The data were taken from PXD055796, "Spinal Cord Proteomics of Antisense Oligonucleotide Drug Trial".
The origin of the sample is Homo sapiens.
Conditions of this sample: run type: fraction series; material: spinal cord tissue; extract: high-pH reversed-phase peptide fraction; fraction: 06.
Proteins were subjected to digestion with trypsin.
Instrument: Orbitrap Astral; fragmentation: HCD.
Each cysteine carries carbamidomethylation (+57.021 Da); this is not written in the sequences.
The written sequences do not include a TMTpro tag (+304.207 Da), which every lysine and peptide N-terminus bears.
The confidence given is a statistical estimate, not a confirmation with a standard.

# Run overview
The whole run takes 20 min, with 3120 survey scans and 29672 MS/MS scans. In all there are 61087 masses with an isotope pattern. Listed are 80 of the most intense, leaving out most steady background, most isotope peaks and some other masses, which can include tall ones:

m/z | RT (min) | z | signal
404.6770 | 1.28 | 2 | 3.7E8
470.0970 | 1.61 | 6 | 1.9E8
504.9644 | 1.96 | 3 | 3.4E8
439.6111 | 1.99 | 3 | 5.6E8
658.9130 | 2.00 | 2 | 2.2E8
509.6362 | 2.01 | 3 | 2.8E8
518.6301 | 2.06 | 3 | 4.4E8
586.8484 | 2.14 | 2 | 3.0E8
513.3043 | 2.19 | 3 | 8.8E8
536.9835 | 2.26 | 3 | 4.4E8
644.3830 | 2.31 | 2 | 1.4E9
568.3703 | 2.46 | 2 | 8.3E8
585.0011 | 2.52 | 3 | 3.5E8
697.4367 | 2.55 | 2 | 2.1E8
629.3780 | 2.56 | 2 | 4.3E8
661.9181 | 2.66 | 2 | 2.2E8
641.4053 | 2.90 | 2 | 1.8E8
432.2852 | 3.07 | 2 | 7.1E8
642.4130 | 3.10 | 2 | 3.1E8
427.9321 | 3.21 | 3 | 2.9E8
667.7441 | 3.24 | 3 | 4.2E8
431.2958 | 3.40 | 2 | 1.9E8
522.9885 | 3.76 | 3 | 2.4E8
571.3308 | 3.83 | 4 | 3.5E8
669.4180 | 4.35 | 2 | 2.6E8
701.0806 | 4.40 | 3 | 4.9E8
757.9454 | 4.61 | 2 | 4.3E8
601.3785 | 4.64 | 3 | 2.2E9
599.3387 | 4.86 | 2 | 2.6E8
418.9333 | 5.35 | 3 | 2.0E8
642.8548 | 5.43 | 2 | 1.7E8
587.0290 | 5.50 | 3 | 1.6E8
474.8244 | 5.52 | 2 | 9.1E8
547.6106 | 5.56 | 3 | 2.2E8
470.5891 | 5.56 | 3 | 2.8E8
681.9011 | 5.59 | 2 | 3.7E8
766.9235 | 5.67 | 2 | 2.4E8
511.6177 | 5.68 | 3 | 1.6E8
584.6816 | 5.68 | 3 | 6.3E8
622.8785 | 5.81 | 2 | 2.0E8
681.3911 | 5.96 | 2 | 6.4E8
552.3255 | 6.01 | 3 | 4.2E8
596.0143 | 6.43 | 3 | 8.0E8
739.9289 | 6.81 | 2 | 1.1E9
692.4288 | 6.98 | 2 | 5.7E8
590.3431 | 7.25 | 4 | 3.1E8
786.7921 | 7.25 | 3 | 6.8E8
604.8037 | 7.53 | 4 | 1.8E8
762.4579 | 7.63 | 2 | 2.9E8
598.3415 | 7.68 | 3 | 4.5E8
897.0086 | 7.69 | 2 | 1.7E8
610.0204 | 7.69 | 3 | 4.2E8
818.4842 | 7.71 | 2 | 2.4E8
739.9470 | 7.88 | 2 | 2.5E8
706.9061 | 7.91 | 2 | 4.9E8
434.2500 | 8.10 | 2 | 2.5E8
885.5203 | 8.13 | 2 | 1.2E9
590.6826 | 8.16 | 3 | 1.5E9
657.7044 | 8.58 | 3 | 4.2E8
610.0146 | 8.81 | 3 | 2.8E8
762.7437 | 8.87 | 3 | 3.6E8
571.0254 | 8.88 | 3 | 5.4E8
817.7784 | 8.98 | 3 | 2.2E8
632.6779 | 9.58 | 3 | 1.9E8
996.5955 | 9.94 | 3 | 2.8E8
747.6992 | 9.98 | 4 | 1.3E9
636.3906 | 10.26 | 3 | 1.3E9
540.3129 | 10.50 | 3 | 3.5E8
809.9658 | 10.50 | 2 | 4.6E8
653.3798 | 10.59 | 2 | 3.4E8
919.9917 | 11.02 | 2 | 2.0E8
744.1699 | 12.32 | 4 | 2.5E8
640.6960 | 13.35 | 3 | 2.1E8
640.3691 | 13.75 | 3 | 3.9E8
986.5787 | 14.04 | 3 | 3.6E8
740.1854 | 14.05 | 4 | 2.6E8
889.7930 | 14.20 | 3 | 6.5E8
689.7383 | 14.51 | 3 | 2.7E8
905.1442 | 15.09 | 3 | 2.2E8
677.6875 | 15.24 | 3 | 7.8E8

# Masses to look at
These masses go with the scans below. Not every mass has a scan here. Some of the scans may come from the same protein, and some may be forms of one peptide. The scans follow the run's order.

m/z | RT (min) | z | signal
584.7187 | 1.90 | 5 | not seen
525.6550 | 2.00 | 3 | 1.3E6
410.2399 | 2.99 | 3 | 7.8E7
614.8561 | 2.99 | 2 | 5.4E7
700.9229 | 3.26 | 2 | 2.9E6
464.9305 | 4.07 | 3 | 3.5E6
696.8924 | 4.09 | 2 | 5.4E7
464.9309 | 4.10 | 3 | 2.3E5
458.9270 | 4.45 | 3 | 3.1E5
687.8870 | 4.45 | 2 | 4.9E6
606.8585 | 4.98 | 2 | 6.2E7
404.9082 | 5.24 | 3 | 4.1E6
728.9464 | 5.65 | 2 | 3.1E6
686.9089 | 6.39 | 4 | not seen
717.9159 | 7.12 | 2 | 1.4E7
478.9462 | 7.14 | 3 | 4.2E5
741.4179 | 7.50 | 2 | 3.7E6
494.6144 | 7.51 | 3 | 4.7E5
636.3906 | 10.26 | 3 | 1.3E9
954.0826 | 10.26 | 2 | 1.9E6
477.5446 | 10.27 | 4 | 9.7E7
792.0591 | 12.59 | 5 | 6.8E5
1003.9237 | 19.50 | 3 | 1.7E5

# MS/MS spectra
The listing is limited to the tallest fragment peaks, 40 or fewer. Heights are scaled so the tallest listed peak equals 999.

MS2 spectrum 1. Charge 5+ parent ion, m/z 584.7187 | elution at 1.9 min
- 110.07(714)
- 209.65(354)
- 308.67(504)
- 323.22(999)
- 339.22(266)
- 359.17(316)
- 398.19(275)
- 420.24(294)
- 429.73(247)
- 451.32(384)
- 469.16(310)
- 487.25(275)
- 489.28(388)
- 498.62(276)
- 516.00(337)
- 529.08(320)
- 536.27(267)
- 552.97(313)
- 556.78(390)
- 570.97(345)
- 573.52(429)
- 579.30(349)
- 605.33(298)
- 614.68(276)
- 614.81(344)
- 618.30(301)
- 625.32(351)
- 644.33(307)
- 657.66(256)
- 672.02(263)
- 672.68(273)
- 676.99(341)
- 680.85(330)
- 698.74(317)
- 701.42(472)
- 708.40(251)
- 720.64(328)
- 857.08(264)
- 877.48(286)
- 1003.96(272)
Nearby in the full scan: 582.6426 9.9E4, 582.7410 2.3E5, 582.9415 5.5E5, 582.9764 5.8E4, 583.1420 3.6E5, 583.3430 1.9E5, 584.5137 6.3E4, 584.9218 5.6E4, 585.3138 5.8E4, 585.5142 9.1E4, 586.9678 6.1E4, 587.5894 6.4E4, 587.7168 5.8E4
ID: no confident match

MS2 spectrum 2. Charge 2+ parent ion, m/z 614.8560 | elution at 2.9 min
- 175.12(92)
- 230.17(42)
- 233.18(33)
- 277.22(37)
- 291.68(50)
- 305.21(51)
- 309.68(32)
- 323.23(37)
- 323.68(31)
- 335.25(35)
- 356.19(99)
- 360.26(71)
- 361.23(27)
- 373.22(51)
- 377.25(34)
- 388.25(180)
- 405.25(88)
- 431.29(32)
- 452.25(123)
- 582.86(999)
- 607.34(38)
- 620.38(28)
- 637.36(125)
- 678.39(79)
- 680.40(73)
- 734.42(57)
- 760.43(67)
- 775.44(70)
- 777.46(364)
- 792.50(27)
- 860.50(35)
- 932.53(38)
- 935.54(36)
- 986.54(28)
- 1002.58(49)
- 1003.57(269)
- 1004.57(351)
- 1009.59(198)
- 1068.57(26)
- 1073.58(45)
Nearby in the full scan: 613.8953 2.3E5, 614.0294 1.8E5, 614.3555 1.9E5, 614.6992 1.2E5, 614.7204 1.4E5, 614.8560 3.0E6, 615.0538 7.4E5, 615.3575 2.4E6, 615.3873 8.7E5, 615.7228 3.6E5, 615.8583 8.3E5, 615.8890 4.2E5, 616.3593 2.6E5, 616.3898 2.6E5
ID: M[+15.9949]PPPLPTR [0.99]
From: Glial fibrillary acidic protein (GFAP, P14136)
Explained peaks:
* 175.12 = y(1) +R
* 373.22 = y(3) +PT
* 680.40 = y(6) +PPL
* 777.46 = y(7) +P
* 452.25 = b(1) +M[+15.9949]
* 356.19 = y(3)-NH3
* 760.43 = y(7)-NH3
* 792.50 = b(5)-CH4SO
* 582.86 = precursor-CH4SO^2
* 405.25 = int PPPL
* 305.21 = whole tag

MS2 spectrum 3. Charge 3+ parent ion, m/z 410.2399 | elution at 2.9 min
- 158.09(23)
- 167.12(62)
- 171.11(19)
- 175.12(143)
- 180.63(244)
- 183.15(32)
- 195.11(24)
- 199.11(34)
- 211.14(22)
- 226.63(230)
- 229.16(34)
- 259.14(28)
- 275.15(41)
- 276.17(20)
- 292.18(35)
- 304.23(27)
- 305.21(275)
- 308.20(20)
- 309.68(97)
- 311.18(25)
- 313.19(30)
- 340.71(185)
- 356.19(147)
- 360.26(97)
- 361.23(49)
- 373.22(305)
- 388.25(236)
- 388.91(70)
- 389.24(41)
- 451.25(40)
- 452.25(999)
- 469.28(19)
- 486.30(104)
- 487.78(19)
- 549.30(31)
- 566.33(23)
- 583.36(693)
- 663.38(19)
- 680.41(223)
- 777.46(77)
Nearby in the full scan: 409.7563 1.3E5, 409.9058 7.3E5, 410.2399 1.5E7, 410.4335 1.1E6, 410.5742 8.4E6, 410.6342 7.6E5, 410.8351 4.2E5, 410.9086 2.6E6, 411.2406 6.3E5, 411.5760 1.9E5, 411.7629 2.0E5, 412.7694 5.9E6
Same neutral mass as scan 2, at another charge and at about the same time. Recurring here: that scan's b(1), y(1), y(3), y(6) and y(7).
ID: M[+15.9949]PPPLPTR [0.99]
From: Glial fibrillary acidic protein (GFAP, P14136)
Explained peaks:
* 175.12 = y(1) +R
* 276.17 = y(2) +T
* 373.22 = y(3) +P
* 486.30 = y(4) +L
* 583.36 = y(5) +P
* 292.18 = y(5)^2
* 680.41 = y(6) +P
* 340.71 = y(6)^2
* 777.46 = y(7) +P
* 389.24 = y(7)^2
* 452.25 = b(1) +M[+15.9949]
* 549.30 = b(2) +P
* 158.09 = y(1)-NH3
* 259.14 = y(2)-NH3
* 356.19 = y(3)-NH3
* 469.28 = y(4)-NH3
* 566.33 = y(5)-NH3
* 663.38 = y(6)-NH3
* 388.91 = precursor-CH4SO^3
* 167.12 = int PP-CO
* 171.11 = int PT-CO
* 183.15 = int PL-CO
* 195.11 = int PP
* 199.11 = int PT
* 211.14 = int PL
* 308.20 = int PPL
* 305.21 = whole tag

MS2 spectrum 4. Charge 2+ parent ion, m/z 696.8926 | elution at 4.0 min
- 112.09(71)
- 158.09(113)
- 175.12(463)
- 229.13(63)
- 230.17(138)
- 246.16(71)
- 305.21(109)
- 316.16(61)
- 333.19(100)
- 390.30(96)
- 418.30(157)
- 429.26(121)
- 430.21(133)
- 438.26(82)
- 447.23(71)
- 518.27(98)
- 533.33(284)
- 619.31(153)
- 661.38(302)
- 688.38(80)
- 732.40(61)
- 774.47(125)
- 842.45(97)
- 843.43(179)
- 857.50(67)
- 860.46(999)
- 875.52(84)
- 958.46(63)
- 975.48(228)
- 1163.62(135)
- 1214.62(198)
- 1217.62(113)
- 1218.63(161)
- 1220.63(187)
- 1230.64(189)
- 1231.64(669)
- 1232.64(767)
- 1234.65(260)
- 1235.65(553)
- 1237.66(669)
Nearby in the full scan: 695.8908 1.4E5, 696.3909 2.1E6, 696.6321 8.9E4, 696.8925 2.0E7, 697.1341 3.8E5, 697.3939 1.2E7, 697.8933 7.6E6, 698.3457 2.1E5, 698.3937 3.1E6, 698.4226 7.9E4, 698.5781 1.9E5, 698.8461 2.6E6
ID: LDQLTANSAR [0.99]
From: Glial fibrillary acidic protein (GFAP, P14136)
Explained peaks:
* 175.12 = y(1) +R
* 246.16 = y(2) +A
* 333.19 = y(3) +S
* 447.23 = y(4) +N
* 518.27 = y(5) +A
* 619.31 = y(6) +T
* 732.40 = y(7) +L
* 860.46 = y(8) +Q
* 975.48 = y(9) +D
* 418.30 = b(1) +L
* 533.33 = b(2) +D
* 661.38 = b(3) +Q
* 774.47 = b(4) +L
* 875.52 = b(5) +T
* 158.09 = y(1)-NH3
* 229.13 = y(2)-NH3
* 316.16 = y(3)-NH3
* 430.21 = y(4)-NH3
* 842.45 = y(8)-H2O
* 843.43 = y(8)-NH3
* 958.46 = y(9)-NH3
* 857.50 = b(5)-H2O
* 390.30 = a(1)
* 688.38 = precursor-NH3^2
* 112.09 = imm. R-NH3
* 305.21 = whole tag

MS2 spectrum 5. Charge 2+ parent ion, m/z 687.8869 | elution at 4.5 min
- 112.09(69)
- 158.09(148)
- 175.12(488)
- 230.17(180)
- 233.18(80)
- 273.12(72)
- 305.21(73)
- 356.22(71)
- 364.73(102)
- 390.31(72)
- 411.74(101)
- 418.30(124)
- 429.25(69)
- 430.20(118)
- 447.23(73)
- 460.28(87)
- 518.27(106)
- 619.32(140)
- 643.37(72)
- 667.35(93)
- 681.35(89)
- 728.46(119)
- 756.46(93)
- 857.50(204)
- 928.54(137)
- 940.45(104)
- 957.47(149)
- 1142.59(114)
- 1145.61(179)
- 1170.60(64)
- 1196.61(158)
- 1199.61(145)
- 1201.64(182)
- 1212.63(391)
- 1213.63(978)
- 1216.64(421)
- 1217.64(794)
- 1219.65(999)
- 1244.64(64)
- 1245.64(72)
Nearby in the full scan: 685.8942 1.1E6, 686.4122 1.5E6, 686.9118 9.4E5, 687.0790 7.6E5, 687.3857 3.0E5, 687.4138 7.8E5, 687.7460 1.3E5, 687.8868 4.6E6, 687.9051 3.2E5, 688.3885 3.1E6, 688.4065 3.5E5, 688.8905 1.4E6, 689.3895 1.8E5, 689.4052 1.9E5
Relative to scan 4, the neutral mass is about 18.01 Da lighter. Recurring here: scan 4's b(1), y(1), y(4), y(5) and y(6). Moved by the same mass: scan 4's b(3) to 643.37, b(4) to 756.46, b(5) to 857.50, y(9) to 957.47.
ID: LD[-18.0106]QLTANSAR [0.90]
From: Glial fibrillary acidic protein (GFAP, P14136)
Explained peaks:
* 175.12 = y(1) +R
* 447.23 = y(4) +NSA
* 518.27 = y(5) +A
* 619.32 = y(6) +T
* 957.47 = y(9) +D[-18.0106]QL
* 418.30 = b(1) +L
* 643.37 = b(3) +D[-18.0106]Q
* 756.46 = b(4) +L
* 857.50 = b(5) +T
* 928.54 = b(6) +A
* 158.09 = y(1)-NH3
* 430.20 = y(4)-NH3
* 940.45 = y(9)-NH3
* 390.31 = a(1)
* 728.46 = a(4)
* 273.12 = int ANS
* 112.09 = imm. R-NH3
* 305.21 = whole tag

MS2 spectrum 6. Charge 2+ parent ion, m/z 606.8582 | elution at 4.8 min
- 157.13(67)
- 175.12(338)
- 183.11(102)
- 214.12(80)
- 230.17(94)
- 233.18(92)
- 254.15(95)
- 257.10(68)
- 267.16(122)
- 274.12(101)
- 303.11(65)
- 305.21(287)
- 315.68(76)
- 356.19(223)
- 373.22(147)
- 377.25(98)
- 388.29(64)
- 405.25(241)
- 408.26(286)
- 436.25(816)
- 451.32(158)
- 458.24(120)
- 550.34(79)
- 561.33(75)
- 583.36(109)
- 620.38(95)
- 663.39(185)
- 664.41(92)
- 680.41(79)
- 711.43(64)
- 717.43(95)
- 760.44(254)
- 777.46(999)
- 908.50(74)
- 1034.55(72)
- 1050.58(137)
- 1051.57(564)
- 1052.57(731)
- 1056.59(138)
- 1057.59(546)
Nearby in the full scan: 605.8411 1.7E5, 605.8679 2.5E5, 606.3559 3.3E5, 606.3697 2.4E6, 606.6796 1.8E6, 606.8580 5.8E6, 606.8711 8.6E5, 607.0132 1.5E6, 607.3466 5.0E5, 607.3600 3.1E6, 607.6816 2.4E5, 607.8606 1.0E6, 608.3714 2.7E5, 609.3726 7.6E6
Compared with scan 2, this peptide measures about 16.00 Da lighter. Shared peaks include scan 2's y(1), y(3), y(6) and y(7). Moved by the same mass: scan 2's b(1) to 436.25.
ID: MPPPLPTR [0.98]
From: Glial fibrillary acidic protein (GFAP, P14136)
Explained peaks:
* 175.12 = y(1) +R
* 373.22 = y(3) +PT
* 583.36 = y(5) +PL
* 680.41 = y(6) +P
* 777.46 = y(7) +P
* 436.25 = b(1) +M
* 356.19 = y(3)-NH3
* 760.44 = y(7)-NH3
* 408.26 = a(1)
* 405.25 = int PPPL
* 305.21 = whole tag

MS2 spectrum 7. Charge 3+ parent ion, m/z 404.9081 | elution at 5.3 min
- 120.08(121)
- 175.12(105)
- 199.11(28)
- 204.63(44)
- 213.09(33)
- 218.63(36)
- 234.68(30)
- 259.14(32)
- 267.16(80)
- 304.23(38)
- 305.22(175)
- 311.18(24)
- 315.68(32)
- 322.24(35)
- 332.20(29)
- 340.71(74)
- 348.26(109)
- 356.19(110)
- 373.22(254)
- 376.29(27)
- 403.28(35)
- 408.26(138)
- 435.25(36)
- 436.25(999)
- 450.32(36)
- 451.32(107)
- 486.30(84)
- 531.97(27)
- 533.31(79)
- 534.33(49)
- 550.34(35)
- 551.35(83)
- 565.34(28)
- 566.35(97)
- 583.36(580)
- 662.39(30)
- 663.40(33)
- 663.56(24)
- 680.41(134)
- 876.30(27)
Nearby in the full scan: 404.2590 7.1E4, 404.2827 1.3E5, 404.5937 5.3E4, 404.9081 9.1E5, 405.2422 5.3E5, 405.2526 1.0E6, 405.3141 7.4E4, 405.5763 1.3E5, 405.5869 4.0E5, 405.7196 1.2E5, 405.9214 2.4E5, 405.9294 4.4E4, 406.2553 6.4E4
The same neutral mass as scan 6, at another charge. The peaks in common include that scan's b(1), y(1), y(3), y(5) and y(6).
ID: MPPPLPTR [0.99]
From: Glial fibrillary acidic protein (GFAP, P14136)
Explained peaks:
* 175.12 = y(1) +R
* 373.22 = y(3) +PT
* 486.30 = y(4) +L
* 583.36 = y(5) +P
* 680.41 = y(6) +P
* 340.71 = y(6)^2
* 436.25 = b(1) +M
* 533.31 = b(2) +P
* 259.14 = y(2)-NH3
* 356.19 = y(3)-NH3
* 565.34 = y(5)-H2O
* 662.39 = y(6)-H2O
* 408.26 = a(1)
* 199.11 = int PT
* 305.22 = whole tag

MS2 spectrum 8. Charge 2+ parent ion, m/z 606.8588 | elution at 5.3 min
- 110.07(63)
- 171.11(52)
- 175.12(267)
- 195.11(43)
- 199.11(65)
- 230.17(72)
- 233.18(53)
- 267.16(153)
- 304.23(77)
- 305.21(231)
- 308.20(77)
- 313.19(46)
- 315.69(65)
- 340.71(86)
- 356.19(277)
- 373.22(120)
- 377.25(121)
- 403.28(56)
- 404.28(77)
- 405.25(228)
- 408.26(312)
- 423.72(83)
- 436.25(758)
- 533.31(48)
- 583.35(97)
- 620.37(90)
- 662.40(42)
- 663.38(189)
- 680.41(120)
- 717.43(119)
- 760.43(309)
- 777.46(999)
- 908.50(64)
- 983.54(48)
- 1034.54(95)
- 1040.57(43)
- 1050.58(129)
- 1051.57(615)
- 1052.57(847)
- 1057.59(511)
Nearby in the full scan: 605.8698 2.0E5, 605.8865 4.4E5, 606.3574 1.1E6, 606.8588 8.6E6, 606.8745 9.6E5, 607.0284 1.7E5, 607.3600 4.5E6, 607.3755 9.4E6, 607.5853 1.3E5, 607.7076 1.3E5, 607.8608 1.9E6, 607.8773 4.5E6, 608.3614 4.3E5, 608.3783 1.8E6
Same neutral mass as scan 7, in a different charge state and at about the same time. The peaks in common include scan 7's b(1), b(2), y(1), y(3), y(5), y(6) and y(6)^2.
ID: MPPPLPTR [0.99]
From: Glial fibrillary acidic protein (GFAP, P14136)
Explained peaks:
* 175.12 = y(1) +R
* 373.22 = y(3) +PT
* 583.35 = y(5) +PL
* 680.41 = y(6) +P
* 340.71 = y(6)^2
* 777.46 = y(7) +P
* 436.25 = b(1) +M
* 533.31 = b(2) +P
* 356.19 = y(3)-NH3
* 662.40 = y(6)-H2O
* 663.38 = y(6)-NH3
* 760.43 = y(7)-NH3
* 408.26 = a(1)
* 171.11 = int PT-CO
* 195.11 = int PP
* 199.11 = int PT
* 308.20 = int PPL
* 405.25 = int PPPL
* 305.21 = whole tag

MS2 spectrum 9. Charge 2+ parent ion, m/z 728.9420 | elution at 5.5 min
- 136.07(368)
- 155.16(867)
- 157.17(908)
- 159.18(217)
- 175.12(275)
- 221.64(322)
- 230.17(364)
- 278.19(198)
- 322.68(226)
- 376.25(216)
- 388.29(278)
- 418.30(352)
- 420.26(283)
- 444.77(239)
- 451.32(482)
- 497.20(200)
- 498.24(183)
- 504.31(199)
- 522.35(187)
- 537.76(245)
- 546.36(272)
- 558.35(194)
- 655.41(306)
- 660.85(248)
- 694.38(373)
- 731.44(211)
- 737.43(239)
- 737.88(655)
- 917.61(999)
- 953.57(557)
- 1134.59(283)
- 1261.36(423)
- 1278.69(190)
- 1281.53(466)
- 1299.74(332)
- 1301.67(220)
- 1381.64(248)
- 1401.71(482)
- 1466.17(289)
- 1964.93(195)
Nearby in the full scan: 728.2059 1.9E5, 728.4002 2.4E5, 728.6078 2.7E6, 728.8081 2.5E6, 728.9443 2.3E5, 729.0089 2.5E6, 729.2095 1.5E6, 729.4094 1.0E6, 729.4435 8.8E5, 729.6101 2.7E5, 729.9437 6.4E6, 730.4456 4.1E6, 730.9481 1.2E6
ID: AGALNAGFK [0.60]; else another sequence or form [0.40]
From: Glial fibrillary acidic protein (GFAP, P14136), if the peptide is right
Explained peaks:
* 451.32 = y(1) +K
* 655.41 = y(3) +GF
* 953.57 = y(6) +LNA
* 376.25 = b(1) +A
* 504.31 = b(3) +GA
* 731.44 = b(5) +LN

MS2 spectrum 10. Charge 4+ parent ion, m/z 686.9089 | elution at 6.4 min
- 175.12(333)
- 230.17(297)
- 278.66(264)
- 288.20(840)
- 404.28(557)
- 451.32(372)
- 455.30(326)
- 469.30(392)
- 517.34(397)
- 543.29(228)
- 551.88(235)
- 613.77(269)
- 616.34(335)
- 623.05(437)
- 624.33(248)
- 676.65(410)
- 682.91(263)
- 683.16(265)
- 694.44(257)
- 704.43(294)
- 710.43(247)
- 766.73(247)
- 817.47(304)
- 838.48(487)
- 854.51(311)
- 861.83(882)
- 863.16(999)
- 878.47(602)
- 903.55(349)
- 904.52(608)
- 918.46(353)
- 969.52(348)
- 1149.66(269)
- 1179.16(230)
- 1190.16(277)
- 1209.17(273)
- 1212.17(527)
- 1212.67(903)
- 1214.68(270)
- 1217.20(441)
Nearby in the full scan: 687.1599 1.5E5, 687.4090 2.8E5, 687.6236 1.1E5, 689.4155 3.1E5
ID: AKEPTKLADVYQAELR [0.90]
From: Glial fibrillary acidic protein (GFAP, P14136)
Explained peaks:
* 175.12 = y(1) +R
* 288.20 = y(2) +L
* 616.34 = y(5) +QAE
* 878.47 = y(7) +VY
* 904.52 = y(13)^2
* 469.30 = b(3)^2 +AKE
* 623.05 = b(9)^3
* 710.43 = b(11)^3 +VY

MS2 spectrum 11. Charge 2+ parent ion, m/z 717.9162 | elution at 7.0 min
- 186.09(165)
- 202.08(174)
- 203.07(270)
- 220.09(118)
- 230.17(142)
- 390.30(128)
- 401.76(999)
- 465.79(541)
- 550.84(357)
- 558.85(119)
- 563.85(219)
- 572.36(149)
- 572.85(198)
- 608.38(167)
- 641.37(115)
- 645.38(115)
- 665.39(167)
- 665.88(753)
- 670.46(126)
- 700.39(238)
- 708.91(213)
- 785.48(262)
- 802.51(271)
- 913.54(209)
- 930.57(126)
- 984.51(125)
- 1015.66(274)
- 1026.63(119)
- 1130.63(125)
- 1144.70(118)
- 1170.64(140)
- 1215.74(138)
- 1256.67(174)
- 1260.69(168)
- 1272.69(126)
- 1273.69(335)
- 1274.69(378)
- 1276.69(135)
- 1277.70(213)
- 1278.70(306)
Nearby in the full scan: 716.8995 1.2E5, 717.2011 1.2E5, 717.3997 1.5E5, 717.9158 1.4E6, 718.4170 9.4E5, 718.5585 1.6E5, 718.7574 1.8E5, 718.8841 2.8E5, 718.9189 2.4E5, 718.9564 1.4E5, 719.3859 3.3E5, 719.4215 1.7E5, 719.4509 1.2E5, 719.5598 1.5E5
ID: LRLDQLTANS [0.99]
From: Glial fibrillary acidic protein (GFAP, P14136)
Explained peaks:
* 220.09 = y(2) +NS
* 802.51 = b(4)
* 930.57 = b(5) +Q
* 465.79 = b(5)^2
* 1144.70 = b(7) +LT
* 572.85 = b(7)^2
* 1215.74 = b(8) +A
* 608.38 = b(8)^2
* 665.39 = b(9)^2 +N
* 202.08 = y(2)-H2O
* 203.07 = y(2)-NH3
* 670.46 = b(3)-NH3
* 785.48 = b(4)-NH3
* 913.54 = b(5)-NH3
* 1026.63 = b(6)-NH3
* 563.85 = b(7)-H2O^2
* 390.30 = a(1)
* 708.91 = precursor-H2O^2

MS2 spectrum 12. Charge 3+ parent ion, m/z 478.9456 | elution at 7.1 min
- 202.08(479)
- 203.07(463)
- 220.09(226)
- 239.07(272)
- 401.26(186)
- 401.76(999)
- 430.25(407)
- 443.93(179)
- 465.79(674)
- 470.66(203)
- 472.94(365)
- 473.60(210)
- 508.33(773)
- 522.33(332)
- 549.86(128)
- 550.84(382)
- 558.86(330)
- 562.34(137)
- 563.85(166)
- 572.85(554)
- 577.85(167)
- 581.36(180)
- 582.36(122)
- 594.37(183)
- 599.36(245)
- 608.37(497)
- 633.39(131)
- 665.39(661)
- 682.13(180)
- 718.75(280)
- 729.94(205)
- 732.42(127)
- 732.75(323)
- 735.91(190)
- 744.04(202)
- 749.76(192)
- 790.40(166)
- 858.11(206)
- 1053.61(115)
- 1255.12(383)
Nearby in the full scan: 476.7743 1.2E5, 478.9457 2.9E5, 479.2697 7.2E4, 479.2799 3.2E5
The same neutral mass as scan 11, at another charge and at about the same time. Shared peaks include that scan's b(5)^2, b(7)^2, b(8)^2, b(9)^2 and y(2).
ID: LRLDQLTANS [0.99]
From: Glial fibrillary acidic protein (GFAP, P14136)
Explained peaks:
* 220.09 = y(2) +NS
* 401.76 = b(4)^2
* 465.79 = b(5)^2 +Q
* 522.33 = b(6)^2 +L
* 572.85 = b(7)^2 +T
* 608.37 = b(8)^2 +A
* 665.39 = b(9)^2 +N
* 202.08 = y(2)-H2O
* 203.07 = y(2)-NH3
* 563.85 = b(7)-H2O^2
* 599.36 = b(8)-H2O^2
* 472.94 = precursor-H2O^3

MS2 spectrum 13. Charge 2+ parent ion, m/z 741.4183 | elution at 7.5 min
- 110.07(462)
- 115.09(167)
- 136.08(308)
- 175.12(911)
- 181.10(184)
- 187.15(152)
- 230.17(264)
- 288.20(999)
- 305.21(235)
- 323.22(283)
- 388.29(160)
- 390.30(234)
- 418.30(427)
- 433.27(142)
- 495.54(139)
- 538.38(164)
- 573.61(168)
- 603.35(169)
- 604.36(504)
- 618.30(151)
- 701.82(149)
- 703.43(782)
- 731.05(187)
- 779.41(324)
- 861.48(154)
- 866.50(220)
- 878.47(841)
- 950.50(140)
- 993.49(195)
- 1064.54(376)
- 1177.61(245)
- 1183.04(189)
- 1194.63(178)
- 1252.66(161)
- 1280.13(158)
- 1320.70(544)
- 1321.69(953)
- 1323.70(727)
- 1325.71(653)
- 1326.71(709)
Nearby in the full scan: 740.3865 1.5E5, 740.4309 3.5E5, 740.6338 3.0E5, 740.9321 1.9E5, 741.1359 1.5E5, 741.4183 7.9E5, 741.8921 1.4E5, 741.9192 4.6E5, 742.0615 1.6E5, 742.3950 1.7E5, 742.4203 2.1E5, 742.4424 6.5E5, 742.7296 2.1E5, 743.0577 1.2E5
Compared with scan 10, this peptide measures about 1262.78 Da lighter. Recurring here: that scan's y(1), y(2) and y(7).
ID: LADVYQAELR [0.99]
From: Glial fibrillary acidic protein (GFAP, P14136)
Explained peaks:
* 175.12 = y(1) +R
* 288.20 = y(2) +L
* 878.47 = y(7)
* 993.49 = y(8) +D
* 1064.54 = y(9) +A
* 418.30 = b(1) +L
* 604.36 = b(3) +AD
* 703.43 = b(4) +V
* 1194.63 = b(8)
* 1177.61 = b(8)-NH3
* 390.30 = a(1)
* 136.08 = imm. Y
* 305.21 = whole tag

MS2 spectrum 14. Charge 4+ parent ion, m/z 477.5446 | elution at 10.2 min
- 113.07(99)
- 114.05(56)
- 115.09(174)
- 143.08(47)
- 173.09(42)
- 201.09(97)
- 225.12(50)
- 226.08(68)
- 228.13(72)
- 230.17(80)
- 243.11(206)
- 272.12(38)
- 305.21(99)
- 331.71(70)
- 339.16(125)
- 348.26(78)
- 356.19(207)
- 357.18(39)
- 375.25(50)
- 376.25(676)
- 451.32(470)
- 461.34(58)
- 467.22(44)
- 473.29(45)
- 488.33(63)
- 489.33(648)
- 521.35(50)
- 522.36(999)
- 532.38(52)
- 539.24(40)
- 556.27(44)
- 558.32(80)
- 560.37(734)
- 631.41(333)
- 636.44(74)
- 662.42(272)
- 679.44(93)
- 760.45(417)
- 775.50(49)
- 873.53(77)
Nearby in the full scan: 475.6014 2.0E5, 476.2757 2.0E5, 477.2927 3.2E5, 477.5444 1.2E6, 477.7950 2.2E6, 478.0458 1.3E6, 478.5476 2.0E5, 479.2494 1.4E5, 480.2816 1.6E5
ID: ALAAELNQLR[+0.9840]AK [0.90]
From: Glial fibrillary acidic protein (GFAP, P14136)
Explained peaks:
* 451.32 = y(1) +K
* 522.36 = y(2) +A
* 679.44 = y(3) +R[+0.9840]
* 376.25 = b(1) +A
* 489.33 = b(2) +L
* 560.37 = b(3) +A
* 631.41 = b(4) +A
* 760.45 = b(5) +E
* 873.53 = b(6) +L
* 662.42 = y(3)-NH3
* 331.71 = y(3)-NH3^2
* 775.50 = y(4)-NH3
* 348.26 = a(1)
* 461.34 = a(2)
* 532.38 = a(3)
* 473.29 = precursor-NH3^4
* 115.09 = int AA-CO
* 143.08 = int AA
* 173.09 = int AE-CO
* 201.09 = int AE
* 228.13 = int LN
* 243.11 = int NQ
* 272.12 = int AAE
* 339.16 = int ELN-H2O
* 356.19 = int LNQ
* 357.18 = int ELN
* 305.21 = whole tag

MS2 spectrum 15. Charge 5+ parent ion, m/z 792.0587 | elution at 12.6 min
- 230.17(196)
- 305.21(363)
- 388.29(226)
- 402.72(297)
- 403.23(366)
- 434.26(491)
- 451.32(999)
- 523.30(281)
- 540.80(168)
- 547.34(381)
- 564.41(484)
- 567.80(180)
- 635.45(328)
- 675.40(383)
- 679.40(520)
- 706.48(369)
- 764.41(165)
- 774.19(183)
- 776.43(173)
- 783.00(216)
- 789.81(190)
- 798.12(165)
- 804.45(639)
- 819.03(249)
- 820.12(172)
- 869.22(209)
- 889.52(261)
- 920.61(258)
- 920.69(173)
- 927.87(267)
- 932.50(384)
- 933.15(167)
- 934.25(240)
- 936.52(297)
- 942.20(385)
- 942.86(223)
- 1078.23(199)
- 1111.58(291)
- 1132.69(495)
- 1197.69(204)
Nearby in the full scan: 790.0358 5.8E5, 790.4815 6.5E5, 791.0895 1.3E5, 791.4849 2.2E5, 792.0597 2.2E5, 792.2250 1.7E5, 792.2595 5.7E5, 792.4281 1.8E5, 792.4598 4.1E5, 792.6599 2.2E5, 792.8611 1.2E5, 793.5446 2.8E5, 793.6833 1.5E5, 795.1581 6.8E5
ID: ELQEQLARQQ[+0.9840]VHVELDVAKPDLTAALK [0.45]; else ELQEQLARQ[+0.9840]QVHVELDVAKPDLTAALK [0.45]
From: Glial fibrillary acidic protein (GFAP, P14136)
Explained peaks for the first candidate:
* 451.32 = y(1) +K
* 564.41 = y(2) +L
* 635.45 = y(3) +A
* 706.48 = y(4) +A
* 920.61 = y(6) +LT
* 1132.69 = y(8) +PD
* 783.00 = y(9)^2 +K
* 434.26 = b(1) +E
* 547.34 = b(2) +L
* 675.40 = b(3) +Q
* 804.45 = b(4) +E
* 932.50 = b(5) +Q
* 1111.58 = b(16)^2
* 942.20 = b(19)^3 +VAK
* 305.21 = whole tag

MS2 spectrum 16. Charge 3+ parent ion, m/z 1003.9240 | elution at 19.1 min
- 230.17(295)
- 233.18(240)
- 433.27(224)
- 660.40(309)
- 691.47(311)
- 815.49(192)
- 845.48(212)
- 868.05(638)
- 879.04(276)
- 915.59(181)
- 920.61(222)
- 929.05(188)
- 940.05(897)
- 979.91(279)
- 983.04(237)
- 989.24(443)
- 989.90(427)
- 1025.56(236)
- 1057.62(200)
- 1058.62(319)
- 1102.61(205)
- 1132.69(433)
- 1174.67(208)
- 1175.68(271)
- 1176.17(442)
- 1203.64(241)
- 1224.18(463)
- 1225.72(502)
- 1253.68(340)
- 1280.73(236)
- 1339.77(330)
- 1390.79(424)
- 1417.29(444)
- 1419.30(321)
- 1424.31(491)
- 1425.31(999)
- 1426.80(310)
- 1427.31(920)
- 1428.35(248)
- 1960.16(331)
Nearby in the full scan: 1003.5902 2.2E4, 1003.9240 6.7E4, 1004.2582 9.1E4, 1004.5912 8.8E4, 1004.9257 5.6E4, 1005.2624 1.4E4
ID: QQVHVELDVAKPDLTAALK with a sodium ion in place of a proton (+21.982 Da); the site is not settled [0.40]; else another sequence or form [0.60]
From: Glial fibrillary acidic protein (GFAP, P14136), if the peptide is right
Explained peaks:
* 920.61 = y(6)
* 1132.69 = y(8) +PD
* 868.05 = y(11)^2 +VAK
* 1057.62 = y(14)^2 +ELD[+21.9819]
* 1175.68 = y(16)^2 +HV
* 433.27 = b(1) +Q
* 660.40 = b(3) +QV
* 1025.56 = b(6) +HVE
* 1280.73 = y(18)-NH3^2
* 1176.17 = y(16)^2 M+1

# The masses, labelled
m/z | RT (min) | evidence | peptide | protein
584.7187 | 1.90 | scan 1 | unknown | -
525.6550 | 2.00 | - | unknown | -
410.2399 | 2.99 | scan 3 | M[+15.9949]PPPLPTR | GFAP
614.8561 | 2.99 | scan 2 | M[+15.9949]PPPLPTR | GFAP
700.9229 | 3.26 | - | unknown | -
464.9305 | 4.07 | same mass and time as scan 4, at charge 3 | LDQLTANSAR | GFAP
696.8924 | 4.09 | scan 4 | LDQLTANSAR | GFAP
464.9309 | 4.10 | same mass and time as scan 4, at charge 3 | LDQLTANSAR | GFAP
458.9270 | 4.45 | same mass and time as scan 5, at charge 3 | LD[-18.0106]QLTANSAR | GFAP
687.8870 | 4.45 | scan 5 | LD[-18.0106]QLTANSAR | GFAP
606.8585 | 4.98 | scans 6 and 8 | MPPPLPTR | GFAP
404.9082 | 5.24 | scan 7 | MPPPLPTR | GFAP
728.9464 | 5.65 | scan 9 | AGALNAGFK (uncertain) | GFAP, if the peptide is right
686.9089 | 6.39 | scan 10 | AKEPTKLADVYQAELR | GFAP
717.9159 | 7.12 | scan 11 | LRLDQLTANS | GFAP
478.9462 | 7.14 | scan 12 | LRLDQLTANS | GFAP
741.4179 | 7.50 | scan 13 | LADVYQAELR | GFAP
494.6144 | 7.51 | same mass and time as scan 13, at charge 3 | LADVYQAELR | GFAP
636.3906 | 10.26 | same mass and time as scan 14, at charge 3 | ALAAELNQLR[+0.9840]AK | GFAP
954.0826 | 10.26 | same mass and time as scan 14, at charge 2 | ALAAELNQLR[+0.9840]AK | GFAP
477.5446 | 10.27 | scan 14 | ALAAELNQLR[+0.9840]AK | GFAP
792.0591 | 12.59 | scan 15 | ELQEQLARQQ[+0.9840]VHVELDVAKPDLTAALK (uncertain) | GFAP
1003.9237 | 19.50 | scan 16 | QQVHVELDVAKPDLTAALK and a sodium ion in place of a proton (+21.982 Da), position not fixed by the fragments (only a guess) | GFAP, if the peptide is right

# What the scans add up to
- Scans 2, 3, 4, 5, 6, 7, 8, 10, 11, 12, 13, 14 and 15: 7 peptides of Glial fibrillary acidic protein (GFAP, P14136). These scans cover residues 42-49, 96-121, 125-136 and 210-236 of its 432 residues. Scans 9 and 16 may belong here too.